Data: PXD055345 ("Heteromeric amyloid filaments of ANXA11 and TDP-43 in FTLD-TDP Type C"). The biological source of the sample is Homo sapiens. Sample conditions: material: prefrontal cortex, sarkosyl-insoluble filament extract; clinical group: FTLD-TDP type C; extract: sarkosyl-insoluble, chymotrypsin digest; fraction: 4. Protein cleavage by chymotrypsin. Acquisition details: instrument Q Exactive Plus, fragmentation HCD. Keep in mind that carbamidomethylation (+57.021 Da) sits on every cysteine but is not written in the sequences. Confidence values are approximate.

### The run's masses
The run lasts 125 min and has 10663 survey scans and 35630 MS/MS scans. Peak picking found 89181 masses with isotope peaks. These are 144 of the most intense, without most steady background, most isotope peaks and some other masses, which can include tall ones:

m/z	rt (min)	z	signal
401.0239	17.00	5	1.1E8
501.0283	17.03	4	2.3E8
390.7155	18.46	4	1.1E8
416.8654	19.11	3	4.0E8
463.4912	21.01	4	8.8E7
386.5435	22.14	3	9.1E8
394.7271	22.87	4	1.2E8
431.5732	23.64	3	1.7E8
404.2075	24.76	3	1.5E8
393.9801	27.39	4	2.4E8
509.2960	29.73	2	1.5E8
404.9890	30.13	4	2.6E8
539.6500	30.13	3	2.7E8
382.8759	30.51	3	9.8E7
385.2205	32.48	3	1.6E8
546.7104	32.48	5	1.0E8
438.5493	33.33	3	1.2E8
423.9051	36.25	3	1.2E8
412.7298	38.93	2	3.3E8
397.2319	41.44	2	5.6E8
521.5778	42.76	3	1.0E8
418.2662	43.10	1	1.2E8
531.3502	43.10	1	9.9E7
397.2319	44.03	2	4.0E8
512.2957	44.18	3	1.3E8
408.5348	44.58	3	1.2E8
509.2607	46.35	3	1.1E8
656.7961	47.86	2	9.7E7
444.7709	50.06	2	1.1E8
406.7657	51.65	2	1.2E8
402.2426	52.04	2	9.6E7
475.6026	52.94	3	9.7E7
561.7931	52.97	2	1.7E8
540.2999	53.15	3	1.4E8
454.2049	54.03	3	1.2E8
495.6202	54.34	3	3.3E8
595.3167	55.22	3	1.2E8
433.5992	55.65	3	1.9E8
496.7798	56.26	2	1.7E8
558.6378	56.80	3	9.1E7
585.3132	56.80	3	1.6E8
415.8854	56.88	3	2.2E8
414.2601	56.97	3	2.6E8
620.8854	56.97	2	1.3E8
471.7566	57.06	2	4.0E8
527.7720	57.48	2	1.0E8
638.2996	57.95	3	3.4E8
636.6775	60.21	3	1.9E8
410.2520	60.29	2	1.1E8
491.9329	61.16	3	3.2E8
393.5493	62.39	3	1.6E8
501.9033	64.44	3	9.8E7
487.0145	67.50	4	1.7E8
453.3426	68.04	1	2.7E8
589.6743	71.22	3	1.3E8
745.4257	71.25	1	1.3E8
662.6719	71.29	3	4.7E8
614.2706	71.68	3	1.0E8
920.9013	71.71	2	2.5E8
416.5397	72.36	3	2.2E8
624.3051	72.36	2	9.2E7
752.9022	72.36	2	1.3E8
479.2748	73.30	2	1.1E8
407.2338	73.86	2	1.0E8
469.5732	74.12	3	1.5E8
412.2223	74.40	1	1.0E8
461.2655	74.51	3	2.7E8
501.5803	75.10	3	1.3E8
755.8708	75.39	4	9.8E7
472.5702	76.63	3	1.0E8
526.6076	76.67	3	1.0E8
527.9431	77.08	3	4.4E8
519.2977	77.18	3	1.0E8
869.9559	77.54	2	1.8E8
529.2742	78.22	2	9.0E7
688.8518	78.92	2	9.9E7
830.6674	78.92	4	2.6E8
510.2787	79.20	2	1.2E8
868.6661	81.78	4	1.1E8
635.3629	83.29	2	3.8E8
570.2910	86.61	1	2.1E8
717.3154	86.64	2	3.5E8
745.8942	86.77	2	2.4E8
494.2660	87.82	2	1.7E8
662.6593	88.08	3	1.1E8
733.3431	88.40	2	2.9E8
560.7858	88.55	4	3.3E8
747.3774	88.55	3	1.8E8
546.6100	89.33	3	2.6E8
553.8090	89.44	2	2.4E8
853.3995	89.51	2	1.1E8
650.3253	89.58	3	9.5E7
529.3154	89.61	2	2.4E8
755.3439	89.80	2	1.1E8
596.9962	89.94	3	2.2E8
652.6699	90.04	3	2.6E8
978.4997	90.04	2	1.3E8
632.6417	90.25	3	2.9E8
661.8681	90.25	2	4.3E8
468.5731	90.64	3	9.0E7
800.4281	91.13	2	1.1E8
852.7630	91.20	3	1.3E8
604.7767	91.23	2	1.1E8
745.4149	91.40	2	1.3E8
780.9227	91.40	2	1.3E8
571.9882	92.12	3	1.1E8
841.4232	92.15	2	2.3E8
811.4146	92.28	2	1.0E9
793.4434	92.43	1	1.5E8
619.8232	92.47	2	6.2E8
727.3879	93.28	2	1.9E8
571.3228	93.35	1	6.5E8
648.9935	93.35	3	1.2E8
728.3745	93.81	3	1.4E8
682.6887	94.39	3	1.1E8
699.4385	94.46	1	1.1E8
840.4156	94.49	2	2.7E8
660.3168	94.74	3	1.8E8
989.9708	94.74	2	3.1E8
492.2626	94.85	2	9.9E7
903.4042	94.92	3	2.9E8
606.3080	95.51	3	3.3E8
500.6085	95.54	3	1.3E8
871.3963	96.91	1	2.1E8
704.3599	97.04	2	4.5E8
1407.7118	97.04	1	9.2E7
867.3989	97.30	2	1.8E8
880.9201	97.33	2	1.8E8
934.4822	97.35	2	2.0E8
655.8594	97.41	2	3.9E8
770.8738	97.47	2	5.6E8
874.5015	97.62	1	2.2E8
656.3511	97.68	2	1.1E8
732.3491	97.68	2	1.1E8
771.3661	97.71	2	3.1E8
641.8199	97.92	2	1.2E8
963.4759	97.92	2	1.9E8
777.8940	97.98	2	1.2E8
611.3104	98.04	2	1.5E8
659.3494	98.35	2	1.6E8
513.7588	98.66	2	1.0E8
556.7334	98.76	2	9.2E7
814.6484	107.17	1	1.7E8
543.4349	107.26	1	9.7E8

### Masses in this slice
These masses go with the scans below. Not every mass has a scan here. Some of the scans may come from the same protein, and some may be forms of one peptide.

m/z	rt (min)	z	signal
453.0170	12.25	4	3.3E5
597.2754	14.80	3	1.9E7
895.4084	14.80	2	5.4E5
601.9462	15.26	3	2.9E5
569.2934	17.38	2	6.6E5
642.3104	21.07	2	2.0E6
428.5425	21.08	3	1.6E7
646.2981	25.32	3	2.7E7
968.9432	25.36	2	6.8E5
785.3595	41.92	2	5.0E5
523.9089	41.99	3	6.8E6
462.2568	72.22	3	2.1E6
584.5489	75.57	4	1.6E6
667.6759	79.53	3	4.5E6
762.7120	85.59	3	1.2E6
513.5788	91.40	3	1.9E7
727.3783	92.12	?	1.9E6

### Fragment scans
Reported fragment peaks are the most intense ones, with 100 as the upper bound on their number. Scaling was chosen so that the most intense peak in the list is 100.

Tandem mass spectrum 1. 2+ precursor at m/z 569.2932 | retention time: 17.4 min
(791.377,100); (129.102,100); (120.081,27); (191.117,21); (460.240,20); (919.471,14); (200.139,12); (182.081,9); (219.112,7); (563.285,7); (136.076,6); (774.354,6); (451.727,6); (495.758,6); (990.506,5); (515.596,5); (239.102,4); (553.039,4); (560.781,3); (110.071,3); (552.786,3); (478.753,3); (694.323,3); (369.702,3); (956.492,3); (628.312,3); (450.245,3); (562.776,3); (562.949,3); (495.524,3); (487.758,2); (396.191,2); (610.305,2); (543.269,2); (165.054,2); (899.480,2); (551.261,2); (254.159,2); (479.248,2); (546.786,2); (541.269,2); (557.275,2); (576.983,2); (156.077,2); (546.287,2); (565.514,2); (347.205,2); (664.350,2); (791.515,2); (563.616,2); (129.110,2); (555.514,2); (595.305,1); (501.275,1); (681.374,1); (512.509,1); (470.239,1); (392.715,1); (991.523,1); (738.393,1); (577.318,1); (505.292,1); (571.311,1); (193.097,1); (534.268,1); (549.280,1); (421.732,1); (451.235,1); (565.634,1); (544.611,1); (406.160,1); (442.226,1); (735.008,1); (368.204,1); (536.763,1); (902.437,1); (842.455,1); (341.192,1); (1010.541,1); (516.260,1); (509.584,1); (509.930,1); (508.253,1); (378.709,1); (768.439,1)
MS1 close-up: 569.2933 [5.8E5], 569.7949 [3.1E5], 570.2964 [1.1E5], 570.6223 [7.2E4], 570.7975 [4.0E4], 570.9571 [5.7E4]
Peaks accounted for:
182.081,y1
239.102,y2
694.323,y6
791.377,y7
396.191,y7++
919.471,y8
460.240,y8++
990.506,y9
495.758,y9++
219.112,b2
347.205,b3
842.455,b7
421.732,b7++
899.480,b8
450.245,b8++
956.492,b9
478.753,b9++
774.354,y7-NH3
902.437,y8-NH3
451.727,y8-NH3++
470.239,b9-NH3++
191.117,a2
560.781,precursor-NH3++
200.139,AK internal
254.159,PR internal
368.204,PRN internal
610.305,PRNQGG internal
120.081,imm F
136.076,imm Y
First choice: FAKPRNQGGY (prob. 99%)
Source protein: Heterogeneous nuclear ribonucleoprotein A1 (HNRNPA1, P09651) (or a close relative)

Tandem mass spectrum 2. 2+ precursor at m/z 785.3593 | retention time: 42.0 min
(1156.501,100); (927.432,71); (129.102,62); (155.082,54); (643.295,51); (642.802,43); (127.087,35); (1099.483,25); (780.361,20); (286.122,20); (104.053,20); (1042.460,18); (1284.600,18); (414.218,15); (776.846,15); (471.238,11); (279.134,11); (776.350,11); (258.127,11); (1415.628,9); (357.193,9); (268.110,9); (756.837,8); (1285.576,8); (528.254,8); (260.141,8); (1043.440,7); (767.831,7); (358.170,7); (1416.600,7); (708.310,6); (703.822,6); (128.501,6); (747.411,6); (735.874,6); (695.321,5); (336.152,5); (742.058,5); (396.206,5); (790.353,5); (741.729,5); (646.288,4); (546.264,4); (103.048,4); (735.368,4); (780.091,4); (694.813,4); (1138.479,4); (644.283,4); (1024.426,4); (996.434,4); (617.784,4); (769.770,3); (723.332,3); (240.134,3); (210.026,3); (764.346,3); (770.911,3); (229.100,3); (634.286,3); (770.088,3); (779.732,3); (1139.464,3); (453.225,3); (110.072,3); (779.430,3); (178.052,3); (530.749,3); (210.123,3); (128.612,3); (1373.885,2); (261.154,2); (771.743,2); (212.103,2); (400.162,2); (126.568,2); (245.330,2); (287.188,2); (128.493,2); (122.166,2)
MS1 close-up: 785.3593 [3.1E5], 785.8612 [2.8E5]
Peaks accounted for:
279.134,y2
336.152,y3
723.332,y7
780.361,y8
927.432,y9
1042.460,y10
1099.483,y11
1156.501,y12
1284.600,y13
642.802,y13++
1415.628,y14
708.310,y14++
756.837,y15++
155.082,b2
286.122,b3
414.218,b4
471.238,b5
528.254,b6
643.295,b7
790.353,b8
530.749,b11++
617.784,b13++
646.288,b14++
694.813,b15++
1138.479,y12-H2O
1139.464,y12-NH3
634.286,y13-NH3++
268.110,b3-H2O
396.206,b4-H2O
453.225,b5-H2O
127.087,a2
258.127,a3
776.350,precursor-H2O++
776.846,precursor-NH3++
229.100,PM internal
260.141,MK internal
357.193,PMK internal
358.170,KGGN(deam) internal
104.053,imm M
First choice: GPMKGGN(deam)FGGRSSGPY (prob. 99%)
Source protein: Heterogeneous nuclear ribonucleoprotein A1 (HNRNPA1, P09651) (or a close relative)

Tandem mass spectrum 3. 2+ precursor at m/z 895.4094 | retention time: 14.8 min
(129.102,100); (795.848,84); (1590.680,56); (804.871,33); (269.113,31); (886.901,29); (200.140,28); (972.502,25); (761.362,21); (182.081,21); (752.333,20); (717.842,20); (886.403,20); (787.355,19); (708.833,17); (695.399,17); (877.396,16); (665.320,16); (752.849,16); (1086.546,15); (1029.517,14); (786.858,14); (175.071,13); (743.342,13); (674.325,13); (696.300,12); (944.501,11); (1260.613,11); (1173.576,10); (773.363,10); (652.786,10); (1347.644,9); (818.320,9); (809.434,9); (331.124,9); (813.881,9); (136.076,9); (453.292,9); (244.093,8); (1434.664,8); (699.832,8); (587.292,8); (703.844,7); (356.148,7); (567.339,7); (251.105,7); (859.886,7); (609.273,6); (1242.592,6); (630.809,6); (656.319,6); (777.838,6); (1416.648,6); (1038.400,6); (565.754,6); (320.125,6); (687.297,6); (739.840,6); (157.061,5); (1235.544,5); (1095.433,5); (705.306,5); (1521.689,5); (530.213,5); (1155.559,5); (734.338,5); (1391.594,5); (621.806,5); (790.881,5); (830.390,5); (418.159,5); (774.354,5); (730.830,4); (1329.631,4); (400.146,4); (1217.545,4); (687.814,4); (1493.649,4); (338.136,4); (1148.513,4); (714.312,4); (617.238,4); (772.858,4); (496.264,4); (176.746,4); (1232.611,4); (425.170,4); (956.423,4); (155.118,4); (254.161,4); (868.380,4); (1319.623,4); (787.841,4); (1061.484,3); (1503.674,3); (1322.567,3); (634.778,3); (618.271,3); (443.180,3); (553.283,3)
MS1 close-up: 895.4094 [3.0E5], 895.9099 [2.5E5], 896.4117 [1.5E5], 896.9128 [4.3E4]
Peaks accounted for:
182.081,y1
269.113,y2
356.148,y3
443.180,y4
530.213,y5
617.238,y6
818.320,y9
1038.400,y11
1095.433,y12
1493.649,y15
1590.680,y16
795.848,y16++
859.886,y17++
200.140,b2
453.292,b4
567.339,b5
695.399,b6
809.434,b8
972.502,b9
1029.517,b10
1086.546,b11
1173.576,b12
587.292,b12++
1260.613,b13
630.809,b13++
1347.644,b14
674.325,b14++
1434.664,b15
717.842,b15++
1521.689,b16
761.362,b16++
804.871,b17++
251.105,y2-H2O
338.136,y3-H2O
425.170,y4-H2O
1155.559,b12-H2O
1242.592,b13-H2O
621.806,b13-H2O++
1329.631,b14-H2O
665.320,b14-H2O++
1416.648,b15-H2O
708.833,b15-H2O++
1503.674,b16-H2O
752.849,b16-NH3++
944.501,a9
1232.611,a13
886.403,precursor-H2O++
886.901,precursor-NH3++
157.061,SS-H2O internal
175.071,SS internal
254.161,PR internal
496.264,PRNQ internal
553.283,PRNQG internal
136.076,imm Y
First choice: AKPRNQGGYGGSSSSSSY (prob. 99%)
Source protein: Heterogeneous nuclear ribonucleoprotein A1 (HNRNPA1, P09651) (or a close relative)

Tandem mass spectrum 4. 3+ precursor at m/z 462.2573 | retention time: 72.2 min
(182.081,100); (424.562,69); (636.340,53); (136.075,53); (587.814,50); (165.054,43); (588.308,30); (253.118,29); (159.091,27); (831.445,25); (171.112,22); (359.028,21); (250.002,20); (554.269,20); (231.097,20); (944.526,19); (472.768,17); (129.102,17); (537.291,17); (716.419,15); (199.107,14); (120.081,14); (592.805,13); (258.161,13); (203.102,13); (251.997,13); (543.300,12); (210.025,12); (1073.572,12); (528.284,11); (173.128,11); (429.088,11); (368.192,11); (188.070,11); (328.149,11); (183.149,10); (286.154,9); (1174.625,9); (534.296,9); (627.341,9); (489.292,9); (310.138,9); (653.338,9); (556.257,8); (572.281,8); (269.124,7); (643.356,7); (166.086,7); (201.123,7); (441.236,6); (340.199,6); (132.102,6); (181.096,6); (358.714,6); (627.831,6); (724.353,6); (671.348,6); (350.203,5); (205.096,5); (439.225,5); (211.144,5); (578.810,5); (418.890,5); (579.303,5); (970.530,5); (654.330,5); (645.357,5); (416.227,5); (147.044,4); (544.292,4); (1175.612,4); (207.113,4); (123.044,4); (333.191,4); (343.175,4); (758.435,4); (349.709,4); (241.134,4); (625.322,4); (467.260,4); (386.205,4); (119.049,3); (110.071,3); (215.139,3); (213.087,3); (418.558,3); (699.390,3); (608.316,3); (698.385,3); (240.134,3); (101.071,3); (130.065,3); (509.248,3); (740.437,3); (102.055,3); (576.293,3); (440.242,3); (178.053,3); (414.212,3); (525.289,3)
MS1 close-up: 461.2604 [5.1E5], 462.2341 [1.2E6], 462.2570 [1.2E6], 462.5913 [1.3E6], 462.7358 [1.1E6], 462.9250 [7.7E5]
Peaks accounted for:
205.096,y1
333.191,y2
489.292,y3
716.419,y5
358.714,y5++
831.445,y6
416.227,y6++
944.526,y7
472.768,y7++
1073.572,y8
537.291,y8++
1174.625,y9
587.814,y9++
636.340,y10++
424.562,y10+++
211.144,b2
441.236,b4
699.390,y5-NH3
350.203,y5-NH3++
528.284,y8-H2O++
578.810,y9-H2O++
579.303,y9-NH3++
627.341,y10-H2O++
627.831,y10-NH3++
183.149,a2
310.138,PTE-H2O internal
328.149,PTE internal
556.257,PTELD internal
101.071,imm Q
102.055,imm E
159.091,imm W
First choice: IPTELDQVRKW (prob. 99%)
Source protein: Eukaryotic translation initiation factor 3 subunit M (EIF3M, Q7L2H7)
Probable second peptide in the scan: WVGAGTVAY, 2+, precursor 462.23. Ions: y1 182.081, y2 253.118, b2 286.154, b3 343.175, b4 414.212, b6 572.281, b7 671.348

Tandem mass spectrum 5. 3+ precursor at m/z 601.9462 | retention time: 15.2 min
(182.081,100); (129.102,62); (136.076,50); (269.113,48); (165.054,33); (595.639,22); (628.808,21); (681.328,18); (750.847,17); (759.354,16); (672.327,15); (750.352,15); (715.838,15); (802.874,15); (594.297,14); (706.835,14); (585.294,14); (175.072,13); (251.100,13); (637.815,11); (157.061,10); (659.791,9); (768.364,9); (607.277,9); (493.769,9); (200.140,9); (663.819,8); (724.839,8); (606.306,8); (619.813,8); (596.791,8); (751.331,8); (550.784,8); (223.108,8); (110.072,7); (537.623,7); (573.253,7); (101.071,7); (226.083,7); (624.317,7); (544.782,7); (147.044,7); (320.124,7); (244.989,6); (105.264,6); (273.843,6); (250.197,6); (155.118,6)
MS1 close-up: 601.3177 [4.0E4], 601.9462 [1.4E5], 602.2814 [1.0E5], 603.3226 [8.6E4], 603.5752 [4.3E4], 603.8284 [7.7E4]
Relative to scan 3, the neutral mass is about 14.01 Da heavier. The peaks in common include scan 3's b2, y1 and y2. Shifted by that mass, divided by the ion's charge: that scan's b12++ to 594.297, b13++ to 637.815, b14++ to 681.328, b15++ to 724.839, b16++ to 768.364.
Peaks accounted for:
182.081,y1
269.113,y2
200.140,b2
493.769,b9++
550.784,b11++
594.297,b12++
637.815,b13++
681.328,b14++
724.839,b15++
768.364,b16++
251.100,y2-H2O
585.294,b12-H2O++
628.808,b13-H2O++
672.327,b14-H2O++
715.838,b15-H2O++
759.354,b16-H2O++
802.874,b17-H2O++
157.061,SS-H2O internal
175.072,SS internal
624.317,PR(me)NQGG internal
101.071,imm Q
136.076,imm Y
First choice: AKPR(me)NQGGYGGSSSSSSY (prob. 75%)
Source protein: Heterogeneous nuclear ribonucleoprotein A1 (HNRNPA1, P09651) (or a close relative), if the peptide is right

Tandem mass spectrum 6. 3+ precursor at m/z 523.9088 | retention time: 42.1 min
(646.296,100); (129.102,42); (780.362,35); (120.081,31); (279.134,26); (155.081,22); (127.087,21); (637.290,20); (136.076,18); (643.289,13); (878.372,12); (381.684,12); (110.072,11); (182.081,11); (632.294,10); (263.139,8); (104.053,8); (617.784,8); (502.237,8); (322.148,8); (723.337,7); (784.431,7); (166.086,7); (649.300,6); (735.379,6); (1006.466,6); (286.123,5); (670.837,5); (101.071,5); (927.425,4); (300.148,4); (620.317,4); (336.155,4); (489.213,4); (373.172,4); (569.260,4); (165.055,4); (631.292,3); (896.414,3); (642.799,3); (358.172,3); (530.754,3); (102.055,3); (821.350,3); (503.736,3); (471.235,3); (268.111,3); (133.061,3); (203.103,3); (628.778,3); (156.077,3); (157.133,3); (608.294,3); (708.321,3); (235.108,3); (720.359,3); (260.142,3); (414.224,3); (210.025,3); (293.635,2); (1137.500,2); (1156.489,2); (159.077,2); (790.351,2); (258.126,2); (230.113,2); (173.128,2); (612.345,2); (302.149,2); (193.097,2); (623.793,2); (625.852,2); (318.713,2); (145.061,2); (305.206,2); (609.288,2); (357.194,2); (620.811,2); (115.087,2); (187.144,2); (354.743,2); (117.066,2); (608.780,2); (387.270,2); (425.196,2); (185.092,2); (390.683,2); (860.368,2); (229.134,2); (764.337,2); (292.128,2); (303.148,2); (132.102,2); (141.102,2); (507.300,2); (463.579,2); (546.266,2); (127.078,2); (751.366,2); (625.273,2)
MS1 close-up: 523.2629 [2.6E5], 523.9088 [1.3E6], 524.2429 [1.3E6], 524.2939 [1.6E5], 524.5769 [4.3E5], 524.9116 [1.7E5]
Same neutral mass as scan 2, at another charge and at about the same time. Recurring here: that scan's y2, y3, y7, y8, y9, y12, y13++ and y14++.
Peaks accounted for:
182.081,y1
279.134,y2
336.155,y3
723.337,y7
780.362,y8
390.683,y8++
927.425,y9
1156.489,y12
642.799,y13++
708.321,y14++
155.081,b2
286.123,b3
414.224,b4
471.235,b5
643.289,b7
322.148,b7++
790.351,b8
530.754,b11++
617.784,b13++
646.296,b14++
649.300,y6-NH3
381.684,y8-H2O++
268.111,b3-H2O
625.273,b7-H2O
608.780,b13-H2O++
637.290,b14-H2O++
127.087,a2
258.126,a3
117.066,SG-CO internal
145.061,SG internal
260.142,MK internal
357.194,PMK internal
358.172,KGGN(deam) internal
104.053,imm M
120.081,imm F
136.076,imm Y
First choice: GPMKGGN(deam)FGGRSSGPY (prob. 98%)
Source protein: Heterogeneous nuclear ribonucleoprotein A1 (HNRNPA1, P09651) (or a close relative)

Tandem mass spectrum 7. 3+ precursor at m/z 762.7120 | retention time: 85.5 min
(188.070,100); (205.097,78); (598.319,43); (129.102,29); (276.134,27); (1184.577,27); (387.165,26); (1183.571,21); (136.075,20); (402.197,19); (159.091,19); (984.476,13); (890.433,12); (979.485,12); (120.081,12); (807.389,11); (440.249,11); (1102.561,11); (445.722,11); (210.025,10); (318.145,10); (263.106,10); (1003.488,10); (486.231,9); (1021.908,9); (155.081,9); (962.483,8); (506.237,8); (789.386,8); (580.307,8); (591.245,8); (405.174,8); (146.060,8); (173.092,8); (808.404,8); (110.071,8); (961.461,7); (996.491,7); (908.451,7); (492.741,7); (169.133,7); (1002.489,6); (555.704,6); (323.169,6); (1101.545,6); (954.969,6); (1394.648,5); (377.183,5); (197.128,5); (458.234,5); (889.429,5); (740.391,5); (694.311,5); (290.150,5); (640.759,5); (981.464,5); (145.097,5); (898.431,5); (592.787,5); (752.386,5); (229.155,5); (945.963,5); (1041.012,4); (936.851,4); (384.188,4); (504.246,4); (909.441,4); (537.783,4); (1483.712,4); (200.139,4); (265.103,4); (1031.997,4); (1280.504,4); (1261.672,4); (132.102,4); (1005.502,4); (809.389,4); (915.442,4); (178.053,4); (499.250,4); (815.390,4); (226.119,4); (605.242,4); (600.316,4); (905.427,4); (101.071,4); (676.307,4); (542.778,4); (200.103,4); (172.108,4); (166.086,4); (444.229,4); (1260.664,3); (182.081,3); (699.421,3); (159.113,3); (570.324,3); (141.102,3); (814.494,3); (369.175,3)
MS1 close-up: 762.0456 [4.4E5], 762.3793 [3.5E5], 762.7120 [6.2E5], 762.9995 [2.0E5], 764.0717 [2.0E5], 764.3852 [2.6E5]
Peaks accounted for:
205.097,y1
276.134,y2
377.183,y3
815.390,y7
1183.571,y11
402.197,b4
499.250,b5
598.319,b6
752.386,b8
915.442,b9
458.234,b9++
1002.489,b10
1101.545,b11
384.188,b4-H2O
580.307,b6-H2O
898.431,b9-NH3
984.476,b10-H2O
492.741,b10-H2O++
542.778,b11-NH3++
889.429,b18-NH3++
945.963,b19-NH3++
996.491,b20-NH3++
1031.997,b21-NH3++
570.324,a6
318.145,PGY internal
369.175,PAAE internal
405.174,PGYS internal
440.249,KDPV internal
504.246,PGYSV internal
506.237,PAAEH internal
110.071,imm H
136.075,imm Y
159.091,imm W
1003.488,b10 13C
1184.577,y11 13C
First choice: GTKDPVPGYSVPAAEHSTITAW picked at isotope +2 (prob. 99%)
Source protein: Nicotinamide phosphoribosyltransferase (NAMPT, P43490)

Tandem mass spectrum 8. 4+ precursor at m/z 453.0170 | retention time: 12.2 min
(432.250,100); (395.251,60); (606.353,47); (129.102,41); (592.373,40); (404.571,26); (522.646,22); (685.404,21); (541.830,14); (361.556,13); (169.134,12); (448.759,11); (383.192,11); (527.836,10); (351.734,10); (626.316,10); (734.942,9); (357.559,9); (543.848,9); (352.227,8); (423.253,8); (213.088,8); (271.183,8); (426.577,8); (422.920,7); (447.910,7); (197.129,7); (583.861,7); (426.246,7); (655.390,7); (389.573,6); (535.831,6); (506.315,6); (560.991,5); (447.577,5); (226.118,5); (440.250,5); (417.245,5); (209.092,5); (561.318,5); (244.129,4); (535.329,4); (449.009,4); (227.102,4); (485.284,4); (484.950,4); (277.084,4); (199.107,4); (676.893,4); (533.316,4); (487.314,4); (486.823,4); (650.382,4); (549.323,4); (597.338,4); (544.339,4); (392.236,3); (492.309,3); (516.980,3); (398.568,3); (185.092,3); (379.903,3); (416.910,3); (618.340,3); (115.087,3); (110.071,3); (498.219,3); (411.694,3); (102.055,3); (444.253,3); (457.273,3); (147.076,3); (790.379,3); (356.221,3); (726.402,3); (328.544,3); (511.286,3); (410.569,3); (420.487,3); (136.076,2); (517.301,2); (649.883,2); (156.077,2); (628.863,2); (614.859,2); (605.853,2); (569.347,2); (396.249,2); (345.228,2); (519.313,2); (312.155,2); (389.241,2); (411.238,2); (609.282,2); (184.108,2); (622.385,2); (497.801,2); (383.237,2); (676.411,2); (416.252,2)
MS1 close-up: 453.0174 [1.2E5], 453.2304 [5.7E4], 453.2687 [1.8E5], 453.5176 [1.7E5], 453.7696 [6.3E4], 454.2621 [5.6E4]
Peaks accounted for:
345.228,y3
486.823,y8++
543.848,y9++
592.373,y10++
395.251,y10+++
649.883,y11++
685.404,y12++
457.273,y12+++
734.942,y13++
522.646,y14+++
392.236,y14++++
560.991,y15+++
244.129,b2
440.250,b4
511.286,b5
626.316,b6
535.329,y9-NH3++
583.861,y10-NH3++
676.411,y12-H2O++
676.893,y12-NH3++
226.118,b2-H2O
227.102,b2-NH3
609.282,b6-NH3
448.759,precursor-NH3++++
312.155,DPV internal
383.192,DPVA internal
449.009,precursor-NH3++++ 13C
650.382,y11++ 13C
First choice: KDPVADPNKRSKKGRL (prob. 99%)
Source protein: Nicotinamide phosphoribosyltransferase (NAMPT, P43490)

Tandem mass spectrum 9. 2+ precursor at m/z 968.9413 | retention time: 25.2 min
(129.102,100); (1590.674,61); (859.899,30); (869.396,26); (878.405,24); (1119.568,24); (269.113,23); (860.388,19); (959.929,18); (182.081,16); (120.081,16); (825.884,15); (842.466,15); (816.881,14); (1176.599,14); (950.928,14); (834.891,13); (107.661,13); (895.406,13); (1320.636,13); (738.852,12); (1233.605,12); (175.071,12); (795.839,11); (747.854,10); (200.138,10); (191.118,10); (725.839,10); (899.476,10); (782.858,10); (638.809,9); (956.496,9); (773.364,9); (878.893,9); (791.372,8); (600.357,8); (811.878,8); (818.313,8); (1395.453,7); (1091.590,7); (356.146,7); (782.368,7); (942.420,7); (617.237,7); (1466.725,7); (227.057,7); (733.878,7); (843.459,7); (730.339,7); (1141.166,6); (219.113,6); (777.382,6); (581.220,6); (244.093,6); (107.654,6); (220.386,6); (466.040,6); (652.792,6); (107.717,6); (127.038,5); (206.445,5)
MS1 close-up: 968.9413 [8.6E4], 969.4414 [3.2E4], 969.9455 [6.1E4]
Relative to scan 3, this peptide measures about 147.06 Da heavier. Shared peaks include that scan's y1, y2, y3, y6, y9, y16, y16++ and y17++. Shifted by that mass: that scan's b4 to 600.357 (b5 here), b6 to 842.466 (b7 here), b8 to 956.496 (b9 here), b9 to 1119.568 (b10 here), b10 to 1176.599 (b11 here).
Peaks accounted for:
182.081,y1
269.113,y2
356.146,y3
617.237,y6
818.313,y9
1590.674,y16
795.839,y16++
859.899,y17++
895.406,y18++
219.113,b2
600.357,b5
842.466,b7
899.476,b8
956.496,b9
1119.568,b10
1176.599,b11
1233.605,b12
1320.636,b13
747.854,b15++
791.372,b16++
834.891,b17++
878.405,b18++
738.852,b15-H2O++
782.368,b16-H2O++
782.858,b16-NH3++
825.884,b17-H2O++
869.396,b18-H2O++
191.118,a2
959.929,precursor-H2O++
175.071,SS internal
200.138,AK internal
120.081,imm F
First choice: FAKPRNQGGYGGSSSSSSY (prob. 99%)
Source protein: Heterogeneous nuclear ribonucleoprotein A1 (HNRNPA1, P09651) (or a close relative)

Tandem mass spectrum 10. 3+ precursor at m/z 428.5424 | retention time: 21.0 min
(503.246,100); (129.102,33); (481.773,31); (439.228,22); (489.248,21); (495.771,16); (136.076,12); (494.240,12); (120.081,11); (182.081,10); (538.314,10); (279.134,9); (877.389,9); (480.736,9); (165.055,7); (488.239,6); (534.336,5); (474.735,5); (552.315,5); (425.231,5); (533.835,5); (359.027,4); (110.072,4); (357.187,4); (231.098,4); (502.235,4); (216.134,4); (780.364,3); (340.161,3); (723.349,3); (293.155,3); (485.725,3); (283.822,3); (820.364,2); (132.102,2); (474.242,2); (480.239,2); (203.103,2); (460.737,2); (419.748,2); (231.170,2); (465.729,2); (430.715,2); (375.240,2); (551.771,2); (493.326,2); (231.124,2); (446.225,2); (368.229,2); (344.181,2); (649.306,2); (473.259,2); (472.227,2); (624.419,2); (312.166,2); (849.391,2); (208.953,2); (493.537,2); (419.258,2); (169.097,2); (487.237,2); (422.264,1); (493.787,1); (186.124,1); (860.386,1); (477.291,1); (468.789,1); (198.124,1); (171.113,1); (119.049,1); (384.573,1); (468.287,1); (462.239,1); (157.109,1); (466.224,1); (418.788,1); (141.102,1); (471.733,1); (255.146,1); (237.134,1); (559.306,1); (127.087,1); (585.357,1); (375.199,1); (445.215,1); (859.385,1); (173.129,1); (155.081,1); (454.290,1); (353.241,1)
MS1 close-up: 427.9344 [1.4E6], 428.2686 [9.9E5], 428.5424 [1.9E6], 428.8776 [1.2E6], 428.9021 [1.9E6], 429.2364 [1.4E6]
Against scan 2, the neutral mass is about 286.10 Da lighter. Shared peaks include scan 2's y2, y7 and y8. Moved by the same mass, divided by the ion's charge: that scan's b7 to 357.187 (b4 here), b13++ to 474.735 (b10++ here), b14++ to 503.246 (b11++ here), b15++ to 551.771 (b12++ here).
Peaks accounted for:
182.081,y1
279.134,y2
723.349,y7
780.364,y8
186.124,b2
357.187,b4
474.735,b10++
503.246,b11++
551.771,b12++
169.097,b2-NH3
340.161,b4-NH3
465.729,b10-H2O++
466.224,b10-NH3++
494.240,b11-H2O++
120.081,imm F
136.076,imm Y
First choice: KGGNFGGRSSGPY (prob. 99%)
Source protein: Heterogeneous nuclear ribonucleoprotein A1 (HNRNPA1, P09651) (or a close relative)

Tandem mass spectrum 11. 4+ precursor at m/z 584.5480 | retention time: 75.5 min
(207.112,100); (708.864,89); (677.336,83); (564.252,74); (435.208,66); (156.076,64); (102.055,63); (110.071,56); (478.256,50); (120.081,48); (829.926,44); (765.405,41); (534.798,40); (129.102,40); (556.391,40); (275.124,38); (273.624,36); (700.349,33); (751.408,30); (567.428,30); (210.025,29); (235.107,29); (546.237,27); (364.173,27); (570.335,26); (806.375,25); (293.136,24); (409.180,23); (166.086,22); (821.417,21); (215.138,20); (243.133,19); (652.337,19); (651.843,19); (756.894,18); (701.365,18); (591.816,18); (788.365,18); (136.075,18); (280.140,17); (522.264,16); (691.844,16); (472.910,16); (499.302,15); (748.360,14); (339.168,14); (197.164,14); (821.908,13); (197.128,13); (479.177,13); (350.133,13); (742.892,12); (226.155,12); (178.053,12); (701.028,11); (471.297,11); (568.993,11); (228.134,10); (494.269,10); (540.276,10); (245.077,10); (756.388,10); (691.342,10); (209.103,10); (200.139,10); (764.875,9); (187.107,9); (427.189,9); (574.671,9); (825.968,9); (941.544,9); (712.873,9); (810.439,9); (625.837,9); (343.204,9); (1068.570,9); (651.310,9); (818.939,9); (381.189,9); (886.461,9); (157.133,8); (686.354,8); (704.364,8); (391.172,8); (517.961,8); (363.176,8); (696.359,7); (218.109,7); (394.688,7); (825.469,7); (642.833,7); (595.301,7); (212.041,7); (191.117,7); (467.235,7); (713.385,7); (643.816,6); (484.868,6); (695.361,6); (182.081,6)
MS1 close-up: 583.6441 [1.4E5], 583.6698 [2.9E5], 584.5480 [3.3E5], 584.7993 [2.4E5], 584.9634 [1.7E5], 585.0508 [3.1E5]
Peaks accounted for:
156.076,y1
293.136,y2
364.173,y3
435.208,y4
218.109,y4++
564.252,y5
677.336,y6
339.168,y6++
806.375,y7
701.028,y18+++
235.107,b2
350.133,b3
479.177,b4
748.360,b6
595.301,b10++
651.843,b11++
708.864,b12++
472.910,b12+++
765.405,b13++
829.926,b14++
886.461,b15++
275.124,y2-H2O
546.237,y5-H2O
273.624,y5-H2O++
788.365,y7-H2O
394.688,y7-H2O++
522.264,b9-H2O++
642.833,b11-H2O++
700.349,b12-NH3++
756.894,b13-NH3++
821.417,b14-NH3++
207.112,a2
200.139,LN-CO internal
209.103,AH internal
215.138,EI-CO internal
228.134,LN internal
243.133,EI internal
245.077,DE internal
280.140,AAH internal
409.180,EAAH internal
102.055,imm E
110.071,imm H
120.081,imm F
701.365,y18+++ 13C
First choice: SFDEIRKNAQLNIELEAAHH (prob. 99%)
Source protein: Nicotinamide phosphoribosyltransferase (NAMPT, P43490)

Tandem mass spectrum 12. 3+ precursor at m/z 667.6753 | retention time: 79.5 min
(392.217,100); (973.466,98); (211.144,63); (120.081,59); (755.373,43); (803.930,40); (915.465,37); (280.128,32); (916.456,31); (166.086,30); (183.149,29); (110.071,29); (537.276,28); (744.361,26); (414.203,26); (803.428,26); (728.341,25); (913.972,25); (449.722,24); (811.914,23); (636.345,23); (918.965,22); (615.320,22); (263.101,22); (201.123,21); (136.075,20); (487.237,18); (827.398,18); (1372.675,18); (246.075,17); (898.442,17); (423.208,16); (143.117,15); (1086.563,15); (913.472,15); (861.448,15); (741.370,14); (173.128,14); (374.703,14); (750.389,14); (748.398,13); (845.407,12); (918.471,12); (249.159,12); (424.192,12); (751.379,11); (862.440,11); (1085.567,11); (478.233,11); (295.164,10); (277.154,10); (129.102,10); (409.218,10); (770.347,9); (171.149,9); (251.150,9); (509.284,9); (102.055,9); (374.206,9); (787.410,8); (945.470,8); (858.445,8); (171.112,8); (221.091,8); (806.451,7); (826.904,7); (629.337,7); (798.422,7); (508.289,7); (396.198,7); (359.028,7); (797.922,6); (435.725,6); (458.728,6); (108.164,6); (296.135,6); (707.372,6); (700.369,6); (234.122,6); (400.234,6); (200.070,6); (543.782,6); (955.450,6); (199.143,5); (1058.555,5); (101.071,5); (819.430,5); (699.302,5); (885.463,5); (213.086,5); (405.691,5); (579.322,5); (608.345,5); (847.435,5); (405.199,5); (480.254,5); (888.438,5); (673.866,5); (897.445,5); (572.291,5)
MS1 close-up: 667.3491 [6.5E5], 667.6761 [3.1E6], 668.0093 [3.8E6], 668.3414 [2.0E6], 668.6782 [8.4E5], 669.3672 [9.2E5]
Peaks accounted for:
166.086,y1
280.128,y2
629.337,y5
700.369,y6
787.410,y7
858.445,y8
915.465,y9
1085.567,y11
400.234,b4
615.320,b6
744.361,b7
845.407,b8
423.208,b8++
916.456,b9
458.728,b9++
973.466,b10
487.237,b10++
1086.563,b11
543.782,b11++
572.291,b12++
1372.675,b15
755.373,b16++
811.914,b17++
861.448,b18++
918.471,b19++
263.101,y2-NH3
897.445,y9-H2O
827.398,b8-H2O
414.203,b8-H2O++
898.442,b9-H2O
449.722,b9-H2O++
955.450,b10-H2O
478.233,b10-H2O++
945.470,a10
1058.555,a11
143.117,GI-CO internal
171.112,GI internal
251.150,HL internal
296.135,SAH internal
409.218,SAHL internal
101.071,imm Q
102.055,imm E
110.071,imm H
120.081,imm F
918.965,b19++ 13C
First choice: RGVSSQETAGIGASAHLVNF (prob. 99%)
Source protein: Nicotinamide phosphoribosyltransferase (NAMPT, P43490)

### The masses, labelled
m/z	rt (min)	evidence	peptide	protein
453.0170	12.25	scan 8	KDPVADPNKRSKKGRL	NAMPT
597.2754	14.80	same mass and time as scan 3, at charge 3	AKPRNQGGYGGSSSSSSY	HNRNPA1 (or a close relative)
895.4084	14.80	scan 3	AKPRNQGGYGGSSSSSSY	HNRNPA1 (or a close relative)
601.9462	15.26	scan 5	AKPR(me)NQGGYGGSSSSSSY (uncertain)	HNRNPA1 (or a close relative), if the peptide is right
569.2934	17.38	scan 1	FAKPRNQGGY	HNRNPA1 (or a close relative)
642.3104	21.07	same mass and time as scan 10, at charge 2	KGGNFGGRSSGPY	HNRNPA1 (or a close relative)
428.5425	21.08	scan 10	KGGNFGGRSSGPY	HNRNPA1 (or a close relative)
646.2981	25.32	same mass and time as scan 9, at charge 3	FAKPRNQGGYGGSSSSSSY	HNRNPA1 (or a close relative)
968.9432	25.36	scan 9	FAKPRNQGGYGGSSSSSSY	HNRNPA1 (or a close relative)
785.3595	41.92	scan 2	GPMKGGN(deam)FGGRSSGPY	HNRNPA1 (or a close relative)
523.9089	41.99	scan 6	GPMKGGN(deam)FGGRSSGPY	HNRNPA1 (or a close relative)
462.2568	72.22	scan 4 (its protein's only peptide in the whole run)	IPTELDQVRKW	EIF3M (rests on one peptide)
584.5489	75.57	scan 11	SFDEIRKNAQLNIELEAAHH	NAMPT
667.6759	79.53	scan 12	RGVSSQETAGIGASAHLVNF	NAMPT
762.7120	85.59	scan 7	GTKDPVPGYSVPAAEHSTITAW picked at isotope +2	NAMPT
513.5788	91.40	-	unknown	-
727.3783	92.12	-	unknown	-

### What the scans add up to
- Scans 1, 2, 3, 6, 9 and 10: 5 peptides of Heterogeneous nuclear ribonucleoprotein A1 (HNRNPA1, P09651). These scans cover residues 326-341 and 348-366 of its 372 residues. Each could also come from a close relative. Scan 5 may belong here too.
- Scans 7, 8, 11 and 12: 4 peptides of Nicotinamide phosphoribosyltransferase (NAMPT, P43490). These scans cover residues 196-215, 232-253, 415-430 and 472-491 of its 491 residues.